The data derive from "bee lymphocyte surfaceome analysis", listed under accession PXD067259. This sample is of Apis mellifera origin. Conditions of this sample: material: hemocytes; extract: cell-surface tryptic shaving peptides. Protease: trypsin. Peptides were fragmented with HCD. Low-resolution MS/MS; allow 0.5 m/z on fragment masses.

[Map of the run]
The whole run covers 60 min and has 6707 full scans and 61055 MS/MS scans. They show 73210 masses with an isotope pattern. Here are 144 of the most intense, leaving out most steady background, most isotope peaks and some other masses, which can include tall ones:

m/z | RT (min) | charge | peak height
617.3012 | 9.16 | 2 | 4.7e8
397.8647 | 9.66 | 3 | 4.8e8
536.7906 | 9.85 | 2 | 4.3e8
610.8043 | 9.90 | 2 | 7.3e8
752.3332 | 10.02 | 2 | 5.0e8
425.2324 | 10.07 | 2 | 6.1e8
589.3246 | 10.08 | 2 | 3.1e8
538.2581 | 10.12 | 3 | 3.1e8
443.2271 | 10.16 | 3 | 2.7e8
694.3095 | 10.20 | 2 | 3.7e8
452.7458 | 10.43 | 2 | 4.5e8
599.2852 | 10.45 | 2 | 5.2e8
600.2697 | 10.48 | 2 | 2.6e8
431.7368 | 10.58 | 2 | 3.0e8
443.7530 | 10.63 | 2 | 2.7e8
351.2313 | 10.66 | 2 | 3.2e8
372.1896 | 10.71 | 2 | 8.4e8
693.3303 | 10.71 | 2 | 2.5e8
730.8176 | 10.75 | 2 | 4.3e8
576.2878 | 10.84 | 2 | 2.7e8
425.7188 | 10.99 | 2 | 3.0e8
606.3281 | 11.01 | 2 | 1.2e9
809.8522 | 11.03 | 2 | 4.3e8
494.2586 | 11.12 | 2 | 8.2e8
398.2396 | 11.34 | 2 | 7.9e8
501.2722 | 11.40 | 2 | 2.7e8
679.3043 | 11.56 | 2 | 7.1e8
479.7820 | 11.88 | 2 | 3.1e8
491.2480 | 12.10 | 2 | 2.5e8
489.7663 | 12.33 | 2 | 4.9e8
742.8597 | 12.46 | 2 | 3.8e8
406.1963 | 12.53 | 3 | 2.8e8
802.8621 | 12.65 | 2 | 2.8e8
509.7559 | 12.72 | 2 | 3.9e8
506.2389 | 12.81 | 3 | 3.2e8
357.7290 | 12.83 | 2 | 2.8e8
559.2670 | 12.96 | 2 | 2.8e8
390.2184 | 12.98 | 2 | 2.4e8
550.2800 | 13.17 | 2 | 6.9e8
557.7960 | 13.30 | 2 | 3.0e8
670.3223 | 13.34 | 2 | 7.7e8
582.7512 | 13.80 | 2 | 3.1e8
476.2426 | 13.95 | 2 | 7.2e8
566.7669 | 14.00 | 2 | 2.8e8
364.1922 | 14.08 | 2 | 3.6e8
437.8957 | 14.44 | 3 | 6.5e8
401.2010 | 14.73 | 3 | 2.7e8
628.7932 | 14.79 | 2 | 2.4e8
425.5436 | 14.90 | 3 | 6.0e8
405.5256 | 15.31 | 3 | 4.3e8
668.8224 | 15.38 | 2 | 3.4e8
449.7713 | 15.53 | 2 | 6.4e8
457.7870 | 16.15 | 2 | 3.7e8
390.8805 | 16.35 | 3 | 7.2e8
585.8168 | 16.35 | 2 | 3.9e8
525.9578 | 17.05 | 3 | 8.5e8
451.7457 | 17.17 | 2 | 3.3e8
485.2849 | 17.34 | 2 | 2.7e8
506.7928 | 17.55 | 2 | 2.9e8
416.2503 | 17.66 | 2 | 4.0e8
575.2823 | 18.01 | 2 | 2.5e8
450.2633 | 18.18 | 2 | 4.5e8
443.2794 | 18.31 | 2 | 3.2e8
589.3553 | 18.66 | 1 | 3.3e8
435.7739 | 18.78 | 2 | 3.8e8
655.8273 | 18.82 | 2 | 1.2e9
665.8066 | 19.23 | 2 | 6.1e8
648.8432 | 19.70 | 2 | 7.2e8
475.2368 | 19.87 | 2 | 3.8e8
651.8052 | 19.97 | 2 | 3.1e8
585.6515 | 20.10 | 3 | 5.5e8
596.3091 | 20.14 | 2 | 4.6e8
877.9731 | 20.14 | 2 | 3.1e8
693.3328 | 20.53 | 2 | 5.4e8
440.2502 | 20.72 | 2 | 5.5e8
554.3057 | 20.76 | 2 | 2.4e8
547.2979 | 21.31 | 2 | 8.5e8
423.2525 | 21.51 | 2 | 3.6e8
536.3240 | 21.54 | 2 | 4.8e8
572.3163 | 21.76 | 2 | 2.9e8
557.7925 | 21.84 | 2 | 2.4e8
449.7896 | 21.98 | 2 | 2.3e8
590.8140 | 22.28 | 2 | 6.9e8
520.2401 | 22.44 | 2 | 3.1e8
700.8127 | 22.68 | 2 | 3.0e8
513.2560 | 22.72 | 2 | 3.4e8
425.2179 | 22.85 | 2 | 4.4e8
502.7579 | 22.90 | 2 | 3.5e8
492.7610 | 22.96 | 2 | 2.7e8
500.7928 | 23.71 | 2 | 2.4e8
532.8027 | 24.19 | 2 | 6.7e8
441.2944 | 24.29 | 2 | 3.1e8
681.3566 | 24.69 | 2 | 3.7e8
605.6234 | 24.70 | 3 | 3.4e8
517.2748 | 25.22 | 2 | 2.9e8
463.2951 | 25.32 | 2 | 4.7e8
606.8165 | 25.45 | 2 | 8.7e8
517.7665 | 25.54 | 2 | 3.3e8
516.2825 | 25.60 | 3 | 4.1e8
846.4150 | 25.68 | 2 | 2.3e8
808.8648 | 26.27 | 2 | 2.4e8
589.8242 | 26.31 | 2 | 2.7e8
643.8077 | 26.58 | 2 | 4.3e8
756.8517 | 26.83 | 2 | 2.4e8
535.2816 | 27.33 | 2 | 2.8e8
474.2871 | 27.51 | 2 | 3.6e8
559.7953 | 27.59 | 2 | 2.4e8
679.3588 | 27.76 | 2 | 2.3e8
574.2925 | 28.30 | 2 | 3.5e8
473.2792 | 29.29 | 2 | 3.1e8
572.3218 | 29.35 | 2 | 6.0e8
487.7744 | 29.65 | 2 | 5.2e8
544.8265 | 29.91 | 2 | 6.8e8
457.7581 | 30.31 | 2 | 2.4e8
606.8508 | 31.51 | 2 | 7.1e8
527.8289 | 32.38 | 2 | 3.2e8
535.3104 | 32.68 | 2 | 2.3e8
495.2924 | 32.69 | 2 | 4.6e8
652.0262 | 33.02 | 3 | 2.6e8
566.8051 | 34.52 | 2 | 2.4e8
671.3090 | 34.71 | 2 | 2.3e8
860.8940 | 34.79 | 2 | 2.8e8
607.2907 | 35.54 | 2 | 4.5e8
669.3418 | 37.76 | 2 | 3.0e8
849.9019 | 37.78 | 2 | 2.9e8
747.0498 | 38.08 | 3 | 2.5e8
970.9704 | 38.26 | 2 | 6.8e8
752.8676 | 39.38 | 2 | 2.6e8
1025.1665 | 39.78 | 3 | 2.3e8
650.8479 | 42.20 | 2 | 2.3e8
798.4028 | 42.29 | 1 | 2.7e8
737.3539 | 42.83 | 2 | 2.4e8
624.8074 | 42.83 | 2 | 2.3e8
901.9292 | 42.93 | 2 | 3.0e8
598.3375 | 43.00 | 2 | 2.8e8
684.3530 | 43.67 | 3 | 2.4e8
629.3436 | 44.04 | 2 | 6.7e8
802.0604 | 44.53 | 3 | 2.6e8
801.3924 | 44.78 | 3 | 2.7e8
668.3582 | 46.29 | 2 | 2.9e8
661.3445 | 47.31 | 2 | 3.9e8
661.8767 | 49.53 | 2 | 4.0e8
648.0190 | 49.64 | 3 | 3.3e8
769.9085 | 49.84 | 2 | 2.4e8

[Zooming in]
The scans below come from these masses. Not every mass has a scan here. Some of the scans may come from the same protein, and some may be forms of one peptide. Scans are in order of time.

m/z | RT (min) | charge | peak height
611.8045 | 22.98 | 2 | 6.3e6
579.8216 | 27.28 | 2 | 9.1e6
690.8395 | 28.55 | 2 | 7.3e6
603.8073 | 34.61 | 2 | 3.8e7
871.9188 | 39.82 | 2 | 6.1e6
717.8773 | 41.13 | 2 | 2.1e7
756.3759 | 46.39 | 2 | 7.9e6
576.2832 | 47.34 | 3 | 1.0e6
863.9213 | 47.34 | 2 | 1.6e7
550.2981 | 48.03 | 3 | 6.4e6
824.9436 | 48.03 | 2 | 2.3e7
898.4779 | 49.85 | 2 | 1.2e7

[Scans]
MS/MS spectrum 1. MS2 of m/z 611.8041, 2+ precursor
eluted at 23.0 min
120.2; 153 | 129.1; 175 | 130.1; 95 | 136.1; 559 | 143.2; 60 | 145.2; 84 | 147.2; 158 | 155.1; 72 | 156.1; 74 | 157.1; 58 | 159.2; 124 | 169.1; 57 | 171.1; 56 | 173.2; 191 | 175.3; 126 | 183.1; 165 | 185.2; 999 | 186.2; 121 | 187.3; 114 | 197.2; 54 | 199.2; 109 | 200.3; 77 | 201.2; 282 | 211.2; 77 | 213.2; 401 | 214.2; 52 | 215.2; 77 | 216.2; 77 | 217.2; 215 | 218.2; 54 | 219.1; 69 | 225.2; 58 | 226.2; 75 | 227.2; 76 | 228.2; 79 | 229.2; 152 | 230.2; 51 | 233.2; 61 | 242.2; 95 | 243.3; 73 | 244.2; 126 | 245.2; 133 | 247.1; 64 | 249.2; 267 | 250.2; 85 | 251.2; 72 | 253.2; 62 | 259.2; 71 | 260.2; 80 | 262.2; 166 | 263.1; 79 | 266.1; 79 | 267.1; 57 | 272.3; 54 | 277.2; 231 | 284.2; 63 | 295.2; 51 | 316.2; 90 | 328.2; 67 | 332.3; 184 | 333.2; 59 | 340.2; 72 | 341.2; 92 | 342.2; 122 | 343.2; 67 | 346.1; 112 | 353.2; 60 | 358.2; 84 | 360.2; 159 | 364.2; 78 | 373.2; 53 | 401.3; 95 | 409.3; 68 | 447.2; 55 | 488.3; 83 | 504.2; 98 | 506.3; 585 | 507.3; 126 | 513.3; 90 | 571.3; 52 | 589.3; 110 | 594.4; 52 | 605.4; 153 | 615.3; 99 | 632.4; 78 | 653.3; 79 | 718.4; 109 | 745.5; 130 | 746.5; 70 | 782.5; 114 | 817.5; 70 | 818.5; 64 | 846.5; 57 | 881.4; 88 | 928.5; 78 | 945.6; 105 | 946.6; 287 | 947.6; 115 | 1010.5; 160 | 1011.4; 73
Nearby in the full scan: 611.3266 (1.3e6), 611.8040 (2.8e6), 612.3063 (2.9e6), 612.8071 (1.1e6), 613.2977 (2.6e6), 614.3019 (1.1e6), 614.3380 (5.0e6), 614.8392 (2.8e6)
Matched peaks: 147.2 y1 +K | 262.2 y2 +D | 409.3 y3 +F | 506.3 y4 +P | 653.3 y5 +M[Oxidation] | 782.5 y6 +E | 881.4 y7 +V | 1010.5 y8 +E | 213.2 b2 +IV | 342.2 b3 +E | 129.1 y1-H2O | 244.2 y2-H2O | 245.2 y2-NH3 | 488.3 y4-H2O | 185.2 a2 | 120.2 immonium F | 507.3 y4 isotope | 1011.4 y8 isotope
Proposed peptides:
- IVEVEM[Oxidation]PFDK: 99%

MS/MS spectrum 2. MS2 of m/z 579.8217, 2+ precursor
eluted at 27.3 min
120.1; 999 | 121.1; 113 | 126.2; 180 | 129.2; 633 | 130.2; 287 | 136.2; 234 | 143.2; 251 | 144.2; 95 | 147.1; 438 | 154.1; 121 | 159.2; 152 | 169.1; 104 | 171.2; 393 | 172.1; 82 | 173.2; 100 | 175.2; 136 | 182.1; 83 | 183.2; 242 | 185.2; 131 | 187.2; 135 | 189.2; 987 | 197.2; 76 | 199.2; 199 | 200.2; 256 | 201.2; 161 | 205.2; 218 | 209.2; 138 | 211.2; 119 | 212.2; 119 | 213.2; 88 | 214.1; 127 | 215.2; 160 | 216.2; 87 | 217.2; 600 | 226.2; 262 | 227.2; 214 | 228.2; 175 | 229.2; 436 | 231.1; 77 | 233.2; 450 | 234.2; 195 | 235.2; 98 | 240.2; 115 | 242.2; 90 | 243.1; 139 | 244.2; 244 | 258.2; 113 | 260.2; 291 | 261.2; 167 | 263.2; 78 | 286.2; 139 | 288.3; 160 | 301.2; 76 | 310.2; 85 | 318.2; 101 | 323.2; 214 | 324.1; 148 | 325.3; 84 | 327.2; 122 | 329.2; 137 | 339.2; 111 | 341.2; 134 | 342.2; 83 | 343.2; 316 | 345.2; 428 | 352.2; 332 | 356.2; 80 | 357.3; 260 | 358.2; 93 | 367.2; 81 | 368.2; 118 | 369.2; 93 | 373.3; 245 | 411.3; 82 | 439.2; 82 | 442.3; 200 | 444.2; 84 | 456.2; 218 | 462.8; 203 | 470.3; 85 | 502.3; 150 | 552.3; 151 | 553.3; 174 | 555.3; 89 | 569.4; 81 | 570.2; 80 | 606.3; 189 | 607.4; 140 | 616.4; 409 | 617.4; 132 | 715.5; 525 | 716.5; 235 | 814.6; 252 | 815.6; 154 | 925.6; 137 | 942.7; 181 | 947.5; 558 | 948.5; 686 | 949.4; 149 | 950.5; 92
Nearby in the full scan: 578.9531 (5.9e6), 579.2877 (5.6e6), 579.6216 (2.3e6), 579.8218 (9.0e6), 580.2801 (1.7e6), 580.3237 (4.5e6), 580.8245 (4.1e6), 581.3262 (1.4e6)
Matched peaks: 147.1 y1 +K | 260.2 y2 +L | 373.3 y3 +L | 502.3 y4 +E | 616.4 y5 +N | 715.5 y6 +V | 814.6 y7 +V | 942.7 y8 +Q | 217.2 b2 +SE | 345.2 b3 +Q | 444.2 b4 +V | 129.2 y1-H2O | 242.2 y2-H2O | 356.2 y3-NH3 | 199.2 b2-H2O | 327.2 b3-H2O | 189.2 a2 | 617.4 y5 isotope | 716.5 y6 isotope | 815.6 y7 isotope
Proposed peptides:
- SEQVVNELLK: 99%

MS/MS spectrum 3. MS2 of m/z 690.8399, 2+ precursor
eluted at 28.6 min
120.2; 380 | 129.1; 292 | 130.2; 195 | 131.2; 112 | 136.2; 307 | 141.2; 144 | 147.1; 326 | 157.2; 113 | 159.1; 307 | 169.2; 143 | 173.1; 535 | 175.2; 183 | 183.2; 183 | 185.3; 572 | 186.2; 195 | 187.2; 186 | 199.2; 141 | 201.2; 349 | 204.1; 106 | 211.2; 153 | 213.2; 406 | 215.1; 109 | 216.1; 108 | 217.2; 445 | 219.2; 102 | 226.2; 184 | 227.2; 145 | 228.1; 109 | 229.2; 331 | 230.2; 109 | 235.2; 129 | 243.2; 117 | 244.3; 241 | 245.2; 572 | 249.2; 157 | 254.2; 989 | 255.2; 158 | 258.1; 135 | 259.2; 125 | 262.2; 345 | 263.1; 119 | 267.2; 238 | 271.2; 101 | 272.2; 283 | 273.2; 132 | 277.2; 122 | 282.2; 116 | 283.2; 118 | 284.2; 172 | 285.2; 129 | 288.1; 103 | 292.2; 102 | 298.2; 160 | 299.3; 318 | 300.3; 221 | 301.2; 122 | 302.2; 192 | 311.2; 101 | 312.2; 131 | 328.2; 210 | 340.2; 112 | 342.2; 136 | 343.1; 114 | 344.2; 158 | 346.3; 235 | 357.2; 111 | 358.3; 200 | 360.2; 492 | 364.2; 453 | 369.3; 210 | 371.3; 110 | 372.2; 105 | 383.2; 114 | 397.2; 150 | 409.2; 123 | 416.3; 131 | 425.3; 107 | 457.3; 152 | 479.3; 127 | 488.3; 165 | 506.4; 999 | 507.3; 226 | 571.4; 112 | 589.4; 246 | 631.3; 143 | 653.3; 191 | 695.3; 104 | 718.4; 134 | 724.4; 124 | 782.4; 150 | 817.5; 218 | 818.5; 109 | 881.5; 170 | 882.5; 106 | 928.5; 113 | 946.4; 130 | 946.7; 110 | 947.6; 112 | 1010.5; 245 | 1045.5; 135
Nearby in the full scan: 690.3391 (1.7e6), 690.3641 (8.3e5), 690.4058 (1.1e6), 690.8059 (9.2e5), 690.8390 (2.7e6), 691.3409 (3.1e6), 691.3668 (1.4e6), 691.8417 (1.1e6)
Relative to scan 1, this peptide measures about 158.07 Da heavier. Recurring here: that scan's y1, y2, y3, y4, y5, y6, y7 and y8. Moved by the same mass: scan 1's b2 to 371.3 (b4 here).
Matched peaks: 147.1 y1 +K | 262.2 y2 +D | 409.2 y3 +F | 506.4 y4 +P | 653.3 y5 +M[Oxidation] | 782.4 y6 +E | 881.5 y7 +V | 1010.5 y8 +E | 159.1 b2 +GT | 272.2 b3 +I | 371.3 b4 +V | 129.1 y1-H2O | 488.3 y4-H2O | 141.2 b2-H2O | 254.2 b3-H2O | 244.3 a3 or y2-H2O | 120.2 immonium F | 507.3 y4 isotope | 882.5 y7 isotope
Proposed peptides:
- GTIVEVEM[Oxidation]PFDK: 99%

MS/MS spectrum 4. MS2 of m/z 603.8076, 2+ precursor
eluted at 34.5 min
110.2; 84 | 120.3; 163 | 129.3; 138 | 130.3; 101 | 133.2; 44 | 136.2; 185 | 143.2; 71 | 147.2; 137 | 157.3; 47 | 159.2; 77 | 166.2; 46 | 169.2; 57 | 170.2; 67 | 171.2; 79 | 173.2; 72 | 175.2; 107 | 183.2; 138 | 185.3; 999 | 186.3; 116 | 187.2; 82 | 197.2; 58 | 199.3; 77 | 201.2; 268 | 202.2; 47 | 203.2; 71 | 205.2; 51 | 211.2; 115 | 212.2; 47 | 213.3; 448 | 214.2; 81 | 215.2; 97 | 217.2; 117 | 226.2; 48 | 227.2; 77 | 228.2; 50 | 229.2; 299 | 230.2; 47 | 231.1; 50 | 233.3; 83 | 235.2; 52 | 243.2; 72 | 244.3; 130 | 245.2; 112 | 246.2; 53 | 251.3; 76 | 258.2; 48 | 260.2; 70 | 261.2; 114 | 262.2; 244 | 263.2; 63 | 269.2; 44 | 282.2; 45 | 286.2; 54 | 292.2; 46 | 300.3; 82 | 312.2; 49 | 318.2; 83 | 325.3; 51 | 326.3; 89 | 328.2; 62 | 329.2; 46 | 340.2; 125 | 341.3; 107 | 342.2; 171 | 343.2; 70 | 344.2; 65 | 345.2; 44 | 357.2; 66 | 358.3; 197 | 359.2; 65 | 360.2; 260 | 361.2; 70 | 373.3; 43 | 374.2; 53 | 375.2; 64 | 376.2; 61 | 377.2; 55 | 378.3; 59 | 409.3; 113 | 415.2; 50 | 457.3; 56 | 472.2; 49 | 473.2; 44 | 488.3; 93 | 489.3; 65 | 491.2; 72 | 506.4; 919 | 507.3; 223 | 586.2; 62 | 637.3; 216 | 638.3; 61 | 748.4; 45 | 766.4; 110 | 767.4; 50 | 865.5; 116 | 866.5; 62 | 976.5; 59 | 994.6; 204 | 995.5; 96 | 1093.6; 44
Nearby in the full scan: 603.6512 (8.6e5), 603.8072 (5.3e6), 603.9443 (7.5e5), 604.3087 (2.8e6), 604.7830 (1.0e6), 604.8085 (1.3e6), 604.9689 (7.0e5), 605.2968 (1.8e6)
Compared with scan 1, the neutral mass is about 15.99 Da lighter. Shared peaks include that scan's b2, b3, y1, y2, y3 and y4. Shifted by that mass: scan 1's y5 to 637.3, y6 to 766.4, y7 to 865.5, y8 to 994.6.
Matched peaks: 147.2 y1 +K | 262.2 y2 +D | 409.3 y3 +F | 506.4 y4 +P | 637.3 y5 +M | 766.4 y6 +E | 865.5 y7 +V | 994.6 y8 +E | 1093.6 y9 +V | 213.3 b2 +IV | 342.2 b3 +E | 129.3 y1-H2O | 244.3 y2-H2O | 488.3 y4-H2O | 748.4 y6-H2O | 976.5 y8-H2O | 185.3 a2 | 120.3 immonium F | 507.3 y4 isotope | 638.3 y5 isotope | 767.4 y6 isotope | 866.5 y7 isotope | 995.5 y8 isotope
Proposed peptides:
- IVEVEMPFDK: 99%

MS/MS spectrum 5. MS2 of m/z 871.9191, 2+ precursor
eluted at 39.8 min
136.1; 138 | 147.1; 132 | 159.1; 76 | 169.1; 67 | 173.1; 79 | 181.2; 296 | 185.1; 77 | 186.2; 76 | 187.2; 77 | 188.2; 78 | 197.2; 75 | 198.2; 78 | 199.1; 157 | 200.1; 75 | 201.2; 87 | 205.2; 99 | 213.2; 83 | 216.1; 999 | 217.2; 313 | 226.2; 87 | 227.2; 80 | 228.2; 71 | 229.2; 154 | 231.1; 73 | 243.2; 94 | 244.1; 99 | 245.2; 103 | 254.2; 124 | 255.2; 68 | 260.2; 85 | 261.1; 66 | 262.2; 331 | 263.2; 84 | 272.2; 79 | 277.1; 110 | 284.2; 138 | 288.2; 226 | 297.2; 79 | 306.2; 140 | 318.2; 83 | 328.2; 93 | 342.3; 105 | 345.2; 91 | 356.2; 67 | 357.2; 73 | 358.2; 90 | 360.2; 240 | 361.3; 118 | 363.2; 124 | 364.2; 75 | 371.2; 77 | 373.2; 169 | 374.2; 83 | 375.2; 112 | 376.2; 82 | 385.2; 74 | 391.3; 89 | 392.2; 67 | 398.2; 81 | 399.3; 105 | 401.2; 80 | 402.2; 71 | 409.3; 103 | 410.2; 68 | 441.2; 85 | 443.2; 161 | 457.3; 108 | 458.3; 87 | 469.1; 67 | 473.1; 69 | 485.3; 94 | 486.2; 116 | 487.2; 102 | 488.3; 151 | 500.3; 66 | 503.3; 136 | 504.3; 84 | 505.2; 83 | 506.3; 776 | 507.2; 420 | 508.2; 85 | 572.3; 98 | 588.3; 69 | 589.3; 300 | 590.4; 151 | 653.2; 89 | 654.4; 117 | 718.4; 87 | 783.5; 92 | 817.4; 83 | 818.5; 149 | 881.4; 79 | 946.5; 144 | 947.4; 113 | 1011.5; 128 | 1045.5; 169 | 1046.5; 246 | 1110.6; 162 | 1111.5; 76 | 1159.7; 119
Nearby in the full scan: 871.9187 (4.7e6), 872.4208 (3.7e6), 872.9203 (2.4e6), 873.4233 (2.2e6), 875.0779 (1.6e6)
Relative to scan 3, the neutral mass is about 362.16 Da heavier. Shared peaks include that scan's y1, y2, y3, y4, y5 and y7.
Matched peaks: 147.1 y1 +K | 262.2 y2 +D | 409.3 y3 +F | 506.3 y4 +P | 653.2 y5 +M[Oxidation] | 881.4 y7 +VE | 441.2 y7 2+ | 216.1 b2 +SQ | 363.2 b3 +F | 244.1 y2-H2O | 245.2 y2-NH3 | 488.3 y4-H2O | 198.2 b2-H2O | 199.1 b2-NH3 | 345.2 b3-H2O | 503.3 b5-H2O | 188.2 a2
Proposed peptides:
- SQFGTIVEVEM[Oxidation]PFDK: 99%

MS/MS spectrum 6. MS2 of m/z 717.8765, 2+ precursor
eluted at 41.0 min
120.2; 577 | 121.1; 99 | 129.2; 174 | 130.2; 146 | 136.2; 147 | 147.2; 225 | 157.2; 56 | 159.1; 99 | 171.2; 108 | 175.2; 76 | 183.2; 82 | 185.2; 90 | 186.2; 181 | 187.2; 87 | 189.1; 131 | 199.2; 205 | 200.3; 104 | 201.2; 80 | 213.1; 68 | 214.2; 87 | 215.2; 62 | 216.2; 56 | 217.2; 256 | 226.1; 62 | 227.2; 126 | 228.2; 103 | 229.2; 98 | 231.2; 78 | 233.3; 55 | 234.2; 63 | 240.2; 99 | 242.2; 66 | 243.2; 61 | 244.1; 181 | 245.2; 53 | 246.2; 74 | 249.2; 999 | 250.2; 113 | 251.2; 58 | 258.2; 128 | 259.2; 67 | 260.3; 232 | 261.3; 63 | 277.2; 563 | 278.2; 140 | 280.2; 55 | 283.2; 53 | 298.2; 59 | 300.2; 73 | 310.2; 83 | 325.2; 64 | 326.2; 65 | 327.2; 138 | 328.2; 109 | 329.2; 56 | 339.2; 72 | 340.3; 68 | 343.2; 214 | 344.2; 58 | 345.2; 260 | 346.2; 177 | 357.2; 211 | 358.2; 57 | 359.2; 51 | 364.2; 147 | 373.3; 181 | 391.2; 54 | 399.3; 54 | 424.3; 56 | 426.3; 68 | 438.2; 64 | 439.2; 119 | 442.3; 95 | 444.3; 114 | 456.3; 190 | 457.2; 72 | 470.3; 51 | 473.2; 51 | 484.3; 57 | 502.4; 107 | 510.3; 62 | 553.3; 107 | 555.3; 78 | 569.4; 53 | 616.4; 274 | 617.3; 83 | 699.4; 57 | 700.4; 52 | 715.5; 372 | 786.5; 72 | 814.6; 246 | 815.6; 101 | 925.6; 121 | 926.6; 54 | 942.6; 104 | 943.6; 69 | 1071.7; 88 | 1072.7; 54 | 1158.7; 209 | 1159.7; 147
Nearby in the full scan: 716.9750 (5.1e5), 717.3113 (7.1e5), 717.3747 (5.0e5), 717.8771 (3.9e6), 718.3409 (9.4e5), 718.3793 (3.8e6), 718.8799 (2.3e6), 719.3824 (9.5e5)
Relative to scan 2, the neutral mass is about 276.11 Da heavier. The peaks in common include that scan's y1, y2, y3, y4, y5, y6, y7 and y8.
Matched peaks: 147.2 y1 +K | 260.3 y2 +L | 373.3 y3 +L | 502.4 y4 +E | 616.4 y5 +N | 715.5 y6 +V | 814.6 y7 +V | 942.6 y8 +Q | 1071.7 y9 +E | 1158.7 y10 +S | 277.2 b2 +FE | 364.2 b3 +S | 129.2 y1-H2O | 242.2 y2-H2O | 484.3 y4-H2O | 925.6 y8-NH3 | 249.2 a2 | 617.3 y5 isotope | 815.6 y7 isotope | 926.6 y8-NH3 isotope | 943.6 y8 isotope | 1072.7 y9 isotope | 1159.7 y10 isotope
Proposed peptides:
- FESEQVVNELLK: 99%

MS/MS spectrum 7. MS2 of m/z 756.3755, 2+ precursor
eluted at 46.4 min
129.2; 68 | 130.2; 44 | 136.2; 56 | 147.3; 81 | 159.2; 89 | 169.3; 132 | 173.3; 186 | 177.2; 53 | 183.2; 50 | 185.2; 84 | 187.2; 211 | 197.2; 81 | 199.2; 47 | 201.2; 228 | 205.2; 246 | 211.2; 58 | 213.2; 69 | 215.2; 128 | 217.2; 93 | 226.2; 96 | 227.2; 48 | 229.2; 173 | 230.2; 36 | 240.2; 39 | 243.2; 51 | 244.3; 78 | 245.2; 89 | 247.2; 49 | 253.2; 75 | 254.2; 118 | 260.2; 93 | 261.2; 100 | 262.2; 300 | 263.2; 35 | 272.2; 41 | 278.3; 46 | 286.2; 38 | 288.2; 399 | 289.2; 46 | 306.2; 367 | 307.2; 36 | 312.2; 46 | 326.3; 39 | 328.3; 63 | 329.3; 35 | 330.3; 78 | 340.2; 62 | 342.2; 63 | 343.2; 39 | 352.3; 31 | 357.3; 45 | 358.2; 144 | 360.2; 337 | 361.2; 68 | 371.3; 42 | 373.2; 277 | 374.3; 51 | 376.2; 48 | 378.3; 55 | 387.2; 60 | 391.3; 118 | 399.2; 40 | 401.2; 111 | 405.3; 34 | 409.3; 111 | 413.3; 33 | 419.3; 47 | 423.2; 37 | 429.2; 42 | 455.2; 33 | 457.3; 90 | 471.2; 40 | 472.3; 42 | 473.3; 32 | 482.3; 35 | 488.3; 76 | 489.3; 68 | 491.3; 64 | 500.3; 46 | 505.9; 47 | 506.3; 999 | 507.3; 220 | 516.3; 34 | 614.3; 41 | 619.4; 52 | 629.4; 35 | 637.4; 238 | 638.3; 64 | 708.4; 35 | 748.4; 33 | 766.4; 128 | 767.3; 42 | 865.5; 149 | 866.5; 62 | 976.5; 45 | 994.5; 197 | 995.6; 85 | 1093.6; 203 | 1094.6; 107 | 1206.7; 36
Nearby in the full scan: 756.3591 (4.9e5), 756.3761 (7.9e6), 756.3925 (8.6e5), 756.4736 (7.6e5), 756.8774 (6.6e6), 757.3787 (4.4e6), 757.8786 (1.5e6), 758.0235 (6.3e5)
Relative to scan 4, this peptide measures about 305.14 Da heavier. The peaks in common include that scan's y2, y3, y4, y5, y6, y7, y8 and y9.
Matched peaks: 147.3 y1 +K | 262.2 y2 +D | 409.3 y3 +F | 506.3 y4 +P | 637.4 y5 +M | 766.4 y6 +E | 865.5 y7 +V | 994.5 y8 +E | 1093.6 y9 +V | 1206.7 y10 +I | 205.2 b2 +FG | 306.2 b3 +T | 419.3 b4 +I | 129.2 y1-H2O | 244.3 y2-H2O | 245.2 y2-NH3 | 488.3 y4-H2O | 748.4 y6-H2O | 976.5 y8-H2O | 187.2 b2-H2O | 288.2 b3-H2O | 401.2 b4-H2O | 500.3 b5-H2O | 629.4 b6-H2O | 177.2 a2 | 278.3 a3 | 391.3 a4 or y3-H2O | 507.3 y4 isotope | 638.3 y5 isotope | 767.3 y6 isotope | 866.5 y7 isotope | 995.6 y8 isotope | 1094.6 y9 isotope
Proposed peptides:
- FGTIVEVEMPFDK: 99%

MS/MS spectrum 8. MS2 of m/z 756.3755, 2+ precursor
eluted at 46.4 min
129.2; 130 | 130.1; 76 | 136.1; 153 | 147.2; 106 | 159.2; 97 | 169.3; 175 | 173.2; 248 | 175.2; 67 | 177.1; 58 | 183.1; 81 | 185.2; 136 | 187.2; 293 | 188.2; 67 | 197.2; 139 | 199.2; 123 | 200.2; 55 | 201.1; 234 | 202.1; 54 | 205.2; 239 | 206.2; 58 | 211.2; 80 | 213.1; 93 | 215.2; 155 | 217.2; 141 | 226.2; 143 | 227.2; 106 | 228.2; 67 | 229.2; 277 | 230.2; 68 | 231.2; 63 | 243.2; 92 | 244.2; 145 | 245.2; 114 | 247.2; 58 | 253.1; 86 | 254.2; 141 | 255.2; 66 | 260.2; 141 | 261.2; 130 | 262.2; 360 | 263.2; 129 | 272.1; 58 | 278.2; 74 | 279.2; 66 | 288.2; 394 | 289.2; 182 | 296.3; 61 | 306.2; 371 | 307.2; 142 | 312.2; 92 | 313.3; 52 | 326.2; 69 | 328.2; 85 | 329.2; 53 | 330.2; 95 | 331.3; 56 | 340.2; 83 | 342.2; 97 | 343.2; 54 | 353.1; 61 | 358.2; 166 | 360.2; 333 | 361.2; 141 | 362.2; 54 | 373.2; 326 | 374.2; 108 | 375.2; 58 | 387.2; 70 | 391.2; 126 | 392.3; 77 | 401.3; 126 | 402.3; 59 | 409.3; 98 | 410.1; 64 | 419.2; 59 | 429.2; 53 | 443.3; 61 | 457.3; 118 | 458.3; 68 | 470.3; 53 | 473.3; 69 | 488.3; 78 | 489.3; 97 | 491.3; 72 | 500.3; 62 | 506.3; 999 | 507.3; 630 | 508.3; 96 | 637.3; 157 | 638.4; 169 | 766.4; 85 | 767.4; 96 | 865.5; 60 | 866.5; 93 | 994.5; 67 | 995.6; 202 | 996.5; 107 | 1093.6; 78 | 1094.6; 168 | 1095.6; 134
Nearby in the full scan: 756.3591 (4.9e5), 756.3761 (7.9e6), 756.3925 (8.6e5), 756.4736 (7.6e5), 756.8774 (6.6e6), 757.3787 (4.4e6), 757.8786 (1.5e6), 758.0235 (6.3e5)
Same precursor as scan 7 and at about the same time. Recurring here: scan 7's y2, y3, y4, y5, y6, y7, y8 and y9.
Matched peaks: 147.2 y1 +K | 262.2 y2 +D | 409.3 y3 +F | 506.3 y4 +P | 637.3 y5 +M | 766.4 y6 +E | 865.5 y7 +V | 994.5 y8 +E | 1093.6 y9 +V | 205.2 b2 +FG | 306.2 b3 +T | 419.2 b4 +I | 129.2 y1-H2O | 244.2 y2-H2O | 488.3 y4-H2O | 489.3 y4-NH3 | 187.2 b2-H2O | 288.2 b3-H2O | 401.3 b4-H2O | 500.3 b5-H2O | 177.1 a2 | 278.2 a3 | 391.2 a4 or y3-H2O
Proposed peptides:
- FGTIVEVEMPFDK: 99%

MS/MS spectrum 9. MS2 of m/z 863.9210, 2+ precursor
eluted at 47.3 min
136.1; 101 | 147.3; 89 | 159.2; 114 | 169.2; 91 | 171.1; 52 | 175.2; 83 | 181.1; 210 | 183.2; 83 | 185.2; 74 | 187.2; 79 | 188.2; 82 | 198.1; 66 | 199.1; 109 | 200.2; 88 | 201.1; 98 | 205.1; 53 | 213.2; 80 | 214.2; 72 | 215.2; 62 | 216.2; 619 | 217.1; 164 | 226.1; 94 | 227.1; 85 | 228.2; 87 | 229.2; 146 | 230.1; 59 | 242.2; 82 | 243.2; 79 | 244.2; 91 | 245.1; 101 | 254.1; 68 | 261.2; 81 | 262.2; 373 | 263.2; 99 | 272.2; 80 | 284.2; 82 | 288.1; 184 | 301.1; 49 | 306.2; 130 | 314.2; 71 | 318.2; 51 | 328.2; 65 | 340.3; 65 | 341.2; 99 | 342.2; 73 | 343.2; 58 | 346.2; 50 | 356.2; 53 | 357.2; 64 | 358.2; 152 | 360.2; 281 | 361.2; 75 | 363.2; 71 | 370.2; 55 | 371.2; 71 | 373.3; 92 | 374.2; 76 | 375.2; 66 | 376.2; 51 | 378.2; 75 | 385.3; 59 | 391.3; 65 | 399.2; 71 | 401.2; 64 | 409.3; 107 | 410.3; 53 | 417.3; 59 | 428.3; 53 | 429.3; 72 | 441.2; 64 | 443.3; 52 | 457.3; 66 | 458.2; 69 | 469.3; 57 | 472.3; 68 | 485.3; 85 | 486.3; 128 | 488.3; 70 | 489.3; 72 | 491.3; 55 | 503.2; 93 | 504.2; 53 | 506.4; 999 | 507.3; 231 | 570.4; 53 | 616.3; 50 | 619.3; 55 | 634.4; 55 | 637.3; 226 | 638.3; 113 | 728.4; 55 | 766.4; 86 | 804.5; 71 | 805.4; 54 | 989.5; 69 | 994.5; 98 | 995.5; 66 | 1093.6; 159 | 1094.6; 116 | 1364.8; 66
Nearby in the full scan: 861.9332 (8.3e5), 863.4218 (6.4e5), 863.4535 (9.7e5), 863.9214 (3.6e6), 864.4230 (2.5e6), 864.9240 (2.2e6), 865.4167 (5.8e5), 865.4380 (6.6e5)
Relative to scan 5, the neutral mass is about 16.00 Da lighter. Shared peaks include scan 5's b2, b3, y1, y2, y3 and y4. Moved by the same mass: that scan's y5 to 637.3.
Matched peaks: 147.3 y1 +K | 262.2 y2 +D | 409.3 y3 +F | 506.4 y4 +P | 637.3 y5 +M | 766.4 y6 +E | 994.5 y8 +EV | 1093.6 y9 +V | 1364.8 y12 +GTI | 216.2 b2 +SQ | 363.2 b3 +F | 634.4 b6 +GTI | 244.2 y2-H2O | 245.1 y2-NH3 | 391.3 y3-H2O | 488.3 y4-H2O | 619.3 y5-H2O | 198.1 b2-H2O | 199.1 b2-NH3 | 346.2 b3-NH3 | 503.2 b5-H2O | 616.3 b6-H2O | 188.2 a2 | 507.3 y4 isotope | 638.3 y5 isotope | 995.5 y8 isotope | 1094.6 y9 isotope
Proposed peptides:
- SQFGTIVEVEMPFDK: 99%

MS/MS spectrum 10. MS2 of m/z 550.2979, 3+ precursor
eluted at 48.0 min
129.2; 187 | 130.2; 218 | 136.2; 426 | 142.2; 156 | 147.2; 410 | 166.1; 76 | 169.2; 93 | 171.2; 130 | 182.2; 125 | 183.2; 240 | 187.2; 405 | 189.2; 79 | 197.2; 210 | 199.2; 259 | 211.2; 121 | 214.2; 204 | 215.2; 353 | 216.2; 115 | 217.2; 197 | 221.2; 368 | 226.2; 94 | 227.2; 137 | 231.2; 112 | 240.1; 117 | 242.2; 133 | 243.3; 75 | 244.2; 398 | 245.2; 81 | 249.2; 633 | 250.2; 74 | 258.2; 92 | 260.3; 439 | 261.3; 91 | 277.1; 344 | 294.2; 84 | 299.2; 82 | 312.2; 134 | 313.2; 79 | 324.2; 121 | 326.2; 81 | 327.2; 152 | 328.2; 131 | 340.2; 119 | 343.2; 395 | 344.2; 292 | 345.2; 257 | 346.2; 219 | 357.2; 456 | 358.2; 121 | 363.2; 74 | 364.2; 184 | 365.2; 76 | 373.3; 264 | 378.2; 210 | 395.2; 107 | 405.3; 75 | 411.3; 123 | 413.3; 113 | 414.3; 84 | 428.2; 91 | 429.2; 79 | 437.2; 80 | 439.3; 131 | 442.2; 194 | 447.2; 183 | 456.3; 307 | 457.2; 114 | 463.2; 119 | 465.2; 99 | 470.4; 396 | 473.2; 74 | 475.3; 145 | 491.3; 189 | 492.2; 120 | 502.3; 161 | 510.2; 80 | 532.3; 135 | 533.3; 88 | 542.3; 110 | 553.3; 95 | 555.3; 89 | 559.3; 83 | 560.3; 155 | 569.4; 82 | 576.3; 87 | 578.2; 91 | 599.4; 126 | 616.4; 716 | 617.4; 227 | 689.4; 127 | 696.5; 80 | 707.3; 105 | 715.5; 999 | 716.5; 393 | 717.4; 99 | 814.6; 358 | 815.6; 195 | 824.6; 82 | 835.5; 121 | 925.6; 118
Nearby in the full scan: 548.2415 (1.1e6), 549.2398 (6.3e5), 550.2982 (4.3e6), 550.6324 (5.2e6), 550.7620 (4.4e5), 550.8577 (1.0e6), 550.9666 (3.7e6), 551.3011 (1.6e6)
Relative to scan 6, this peptide measures about 214.13 Da heavier. The peaks in common include scan 6's y1, y2, y3, y4, y5, y6 and y7. Moved by the same mass: scan 6's b2 to 491.3 (b4 here), b3 to 578.2 (b5 here).
Matched peaks: 147.2 y1 +K | 260.3 y2 +L | 373.3 y3 +L | 502.3 y4 +E | 616.4 y5 +N | 715.5 y6 +V | 814.6 y7 +V | 215.2 b2 +IT | 491.3 b4 +FE | 578.2 b5 +S | 707.3 b6 +E | 835.5 b7 +Q | 130.2 y1-NH3 | 242.2 y2-H2O | 599.4 y5-NH3 | 197.2 b2-H2O | 473.2 b4-H2O | 560.3 b5-H2O | 689.4 b6-H2O | 187.2 a2 | 617.4 y5 isotope | 716.5 y6 isotope | 815.6 y7 isotope
Proposed peptides:
- ITFESEQVVNELLK: 99%

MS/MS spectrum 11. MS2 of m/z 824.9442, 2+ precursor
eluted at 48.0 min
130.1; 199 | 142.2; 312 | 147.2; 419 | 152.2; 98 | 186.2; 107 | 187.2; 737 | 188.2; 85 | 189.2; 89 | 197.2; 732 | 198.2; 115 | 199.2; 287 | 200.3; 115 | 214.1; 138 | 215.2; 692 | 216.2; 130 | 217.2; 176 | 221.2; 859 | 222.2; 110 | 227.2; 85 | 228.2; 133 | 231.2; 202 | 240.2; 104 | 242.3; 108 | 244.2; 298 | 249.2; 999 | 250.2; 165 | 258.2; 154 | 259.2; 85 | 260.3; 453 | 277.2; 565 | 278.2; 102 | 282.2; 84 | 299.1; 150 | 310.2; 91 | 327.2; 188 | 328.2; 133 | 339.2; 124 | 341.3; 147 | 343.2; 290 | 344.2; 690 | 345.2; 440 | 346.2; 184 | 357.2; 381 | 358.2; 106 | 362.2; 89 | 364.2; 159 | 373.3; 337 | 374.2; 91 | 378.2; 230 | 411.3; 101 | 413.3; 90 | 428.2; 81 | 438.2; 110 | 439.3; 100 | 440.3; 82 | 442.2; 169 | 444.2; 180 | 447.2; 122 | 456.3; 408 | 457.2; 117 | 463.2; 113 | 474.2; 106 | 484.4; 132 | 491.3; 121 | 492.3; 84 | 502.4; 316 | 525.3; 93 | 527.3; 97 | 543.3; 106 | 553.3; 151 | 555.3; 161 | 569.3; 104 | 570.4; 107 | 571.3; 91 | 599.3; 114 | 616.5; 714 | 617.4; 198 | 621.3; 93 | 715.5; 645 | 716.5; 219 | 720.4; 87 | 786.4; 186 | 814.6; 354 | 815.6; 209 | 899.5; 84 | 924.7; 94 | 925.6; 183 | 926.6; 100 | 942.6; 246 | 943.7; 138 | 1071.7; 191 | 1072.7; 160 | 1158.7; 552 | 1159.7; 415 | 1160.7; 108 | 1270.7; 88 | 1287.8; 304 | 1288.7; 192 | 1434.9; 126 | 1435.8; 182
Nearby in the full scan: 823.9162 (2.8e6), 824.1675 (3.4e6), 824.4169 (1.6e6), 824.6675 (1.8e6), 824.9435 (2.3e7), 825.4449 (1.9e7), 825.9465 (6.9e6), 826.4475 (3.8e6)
Same neutral mass as scan 10, in a different charge state and at about the same time. Recurring here: scan 10's b4, y1, y2, y3, y4, y5, y6 and y7.
Matched peaks: 147.2 y1 +K | 260.3 y2 +L | 373.3 y3 +L | 502.4 y4 +E | 616.5 y5 +N | 715.5 y6 +V | 814.6 y7 +V | 942.6 y8 +Q | 1071.7 y9 +E | 1158.7 y10 +S | 1287.8 y11 +E | 1434.9 y12 +F | 215.2 b2 +IT | 362.2 b3 +F | 491.3 b4 +E | 130.1 y1-NH3 | 242.3 y2-H2O | 484.4 y4-H2O | 925.6 y8-NH3 | 1270.7 y11-NH3 | 197.2 b2-H2O | 344.2 b3-H2O | 187.2 a2 | 374.2 y3 isotope | 617.4 y5 isotope | 716.5 y6 isotope | 815.6 y7 isotope | 926.6 y8-NH3 isotope | 943.7 y8 isotope | 1072.7 y9 isotope | 1159.7 y10 isotope | 1288.7 y11 isotope
Proposed peptides:
- ITFESEQVVNELLK: 99%

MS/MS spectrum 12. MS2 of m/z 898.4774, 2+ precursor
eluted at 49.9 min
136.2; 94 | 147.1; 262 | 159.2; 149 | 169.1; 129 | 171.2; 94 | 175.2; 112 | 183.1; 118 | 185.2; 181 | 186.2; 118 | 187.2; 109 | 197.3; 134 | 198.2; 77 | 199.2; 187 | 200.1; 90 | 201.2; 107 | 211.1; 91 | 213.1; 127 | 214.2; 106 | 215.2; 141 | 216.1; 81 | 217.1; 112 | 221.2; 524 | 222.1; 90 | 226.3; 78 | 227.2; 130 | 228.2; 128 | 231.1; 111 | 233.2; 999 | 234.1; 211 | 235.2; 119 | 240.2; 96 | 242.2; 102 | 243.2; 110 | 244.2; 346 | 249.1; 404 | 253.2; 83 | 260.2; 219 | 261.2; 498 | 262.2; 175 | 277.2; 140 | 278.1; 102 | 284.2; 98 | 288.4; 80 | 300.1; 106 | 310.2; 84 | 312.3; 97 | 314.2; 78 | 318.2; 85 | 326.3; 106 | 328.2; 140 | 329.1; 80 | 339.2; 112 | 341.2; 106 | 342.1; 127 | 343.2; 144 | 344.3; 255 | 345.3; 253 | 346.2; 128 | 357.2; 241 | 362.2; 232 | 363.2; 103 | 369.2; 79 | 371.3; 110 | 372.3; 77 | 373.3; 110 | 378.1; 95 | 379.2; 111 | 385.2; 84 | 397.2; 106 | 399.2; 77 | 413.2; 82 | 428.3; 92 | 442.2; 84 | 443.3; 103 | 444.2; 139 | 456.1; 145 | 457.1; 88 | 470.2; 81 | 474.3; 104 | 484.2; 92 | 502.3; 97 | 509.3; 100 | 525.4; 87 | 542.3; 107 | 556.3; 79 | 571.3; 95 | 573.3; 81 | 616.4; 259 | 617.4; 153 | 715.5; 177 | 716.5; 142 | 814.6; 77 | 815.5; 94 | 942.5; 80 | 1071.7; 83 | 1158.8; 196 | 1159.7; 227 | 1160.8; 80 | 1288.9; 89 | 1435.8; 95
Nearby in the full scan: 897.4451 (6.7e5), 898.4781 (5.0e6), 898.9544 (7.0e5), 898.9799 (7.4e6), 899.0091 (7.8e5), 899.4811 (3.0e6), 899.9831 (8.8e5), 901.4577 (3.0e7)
Compared with scan 11, the neutral mass is about 147.07 Da heavier. Shared peaks include that scan's y2, y3, y4, y5, y6, y7, y8 and y9. Shifted by that mass: scan 11's b2 to 362.2 (b3 here), b3 to 509.3 (b4 here).
Matched peaks: 147.1 y1 +K | 260.2 y2 +L | 373.3 y3 +L | 502.3 y4 +E | 616.4 y5 +N | 715.5 y6 +V | 814.6 y7 +V | 942.5 y8 +Q | 1071.7 y9 +E | 261.2 b2 +FI | 362.2 b3 +T | 509.3 b4 +F | 242.2 y2-H2O | 244.2 b2-NH3 | 344.3 b3-H2O | 233.2 a2 | 243.2 b2-H2O or y2-NH3
Proposed peptides:
- FITFESEQVVNELLK: 99%

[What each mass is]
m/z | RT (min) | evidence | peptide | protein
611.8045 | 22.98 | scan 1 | IVEVEM[Oxidation]PFDK | RNA-binding protein squid isoform X1 (A0A7M7R4Y7)
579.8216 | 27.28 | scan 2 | SEQVVNELLK | RNA-binding protein squid isoform X1 (A0A7M7R4Y7)
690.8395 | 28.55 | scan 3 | GTIVEVEM[Oxidation]PFDK | RNA-binding protein squid isoform X1 (A0A7M7R4Y7)
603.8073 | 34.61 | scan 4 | IVEVEMPFDK | RNA-binding protein squid isoform X1 (A0A7M7R4Y7)
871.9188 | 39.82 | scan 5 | SQFGTIVEVEM[Oxidation]PFDK | RNA-binding protein squid isoform X1 (A0A7M7R4Y7)
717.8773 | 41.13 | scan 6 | FESEQVVNELLK | RNA-binding protein squid isoform X1 (A0A7M7R4Y7)
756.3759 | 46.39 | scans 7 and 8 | FGTIVEVEMPFDK | RNA-binding protein squid isoform X1 (A0A7M7R4Y7)
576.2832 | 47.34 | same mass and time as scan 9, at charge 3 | SQFGTIVEVEMPFDK | RNA-binding protein squid isoform X1 (A0A7M7R4Y7)
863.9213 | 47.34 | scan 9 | SQFGTIVEVEMPFDK | RNA-binding protein squid isoform X1 (A0A7M7R4Y7)
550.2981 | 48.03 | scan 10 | ITFESEQVVNELLK | RNA-binding protein squid isoform X1 (A0A7M7R4Y7)
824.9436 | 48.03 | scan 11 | ITFESEQVVNELLK | RNA-binding protein squid isoform X1 (A0A7M7R4Y7)
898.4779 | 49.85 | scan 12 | FITFESEQVVNELLK | RNA-binding protein squid isoform X1 (A0A7M7R4Y7)

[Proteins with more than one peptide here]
- Scans 1, 2, 3, 4, 5, 6, 7, 8, 9, 10, 11 and 12: 8 peptides of RNA-binding protein squid isoform X1 (LOC408936, A0A7M7R4Y7). These scans cover residues 155-169 and 179-193 of its 358 residues.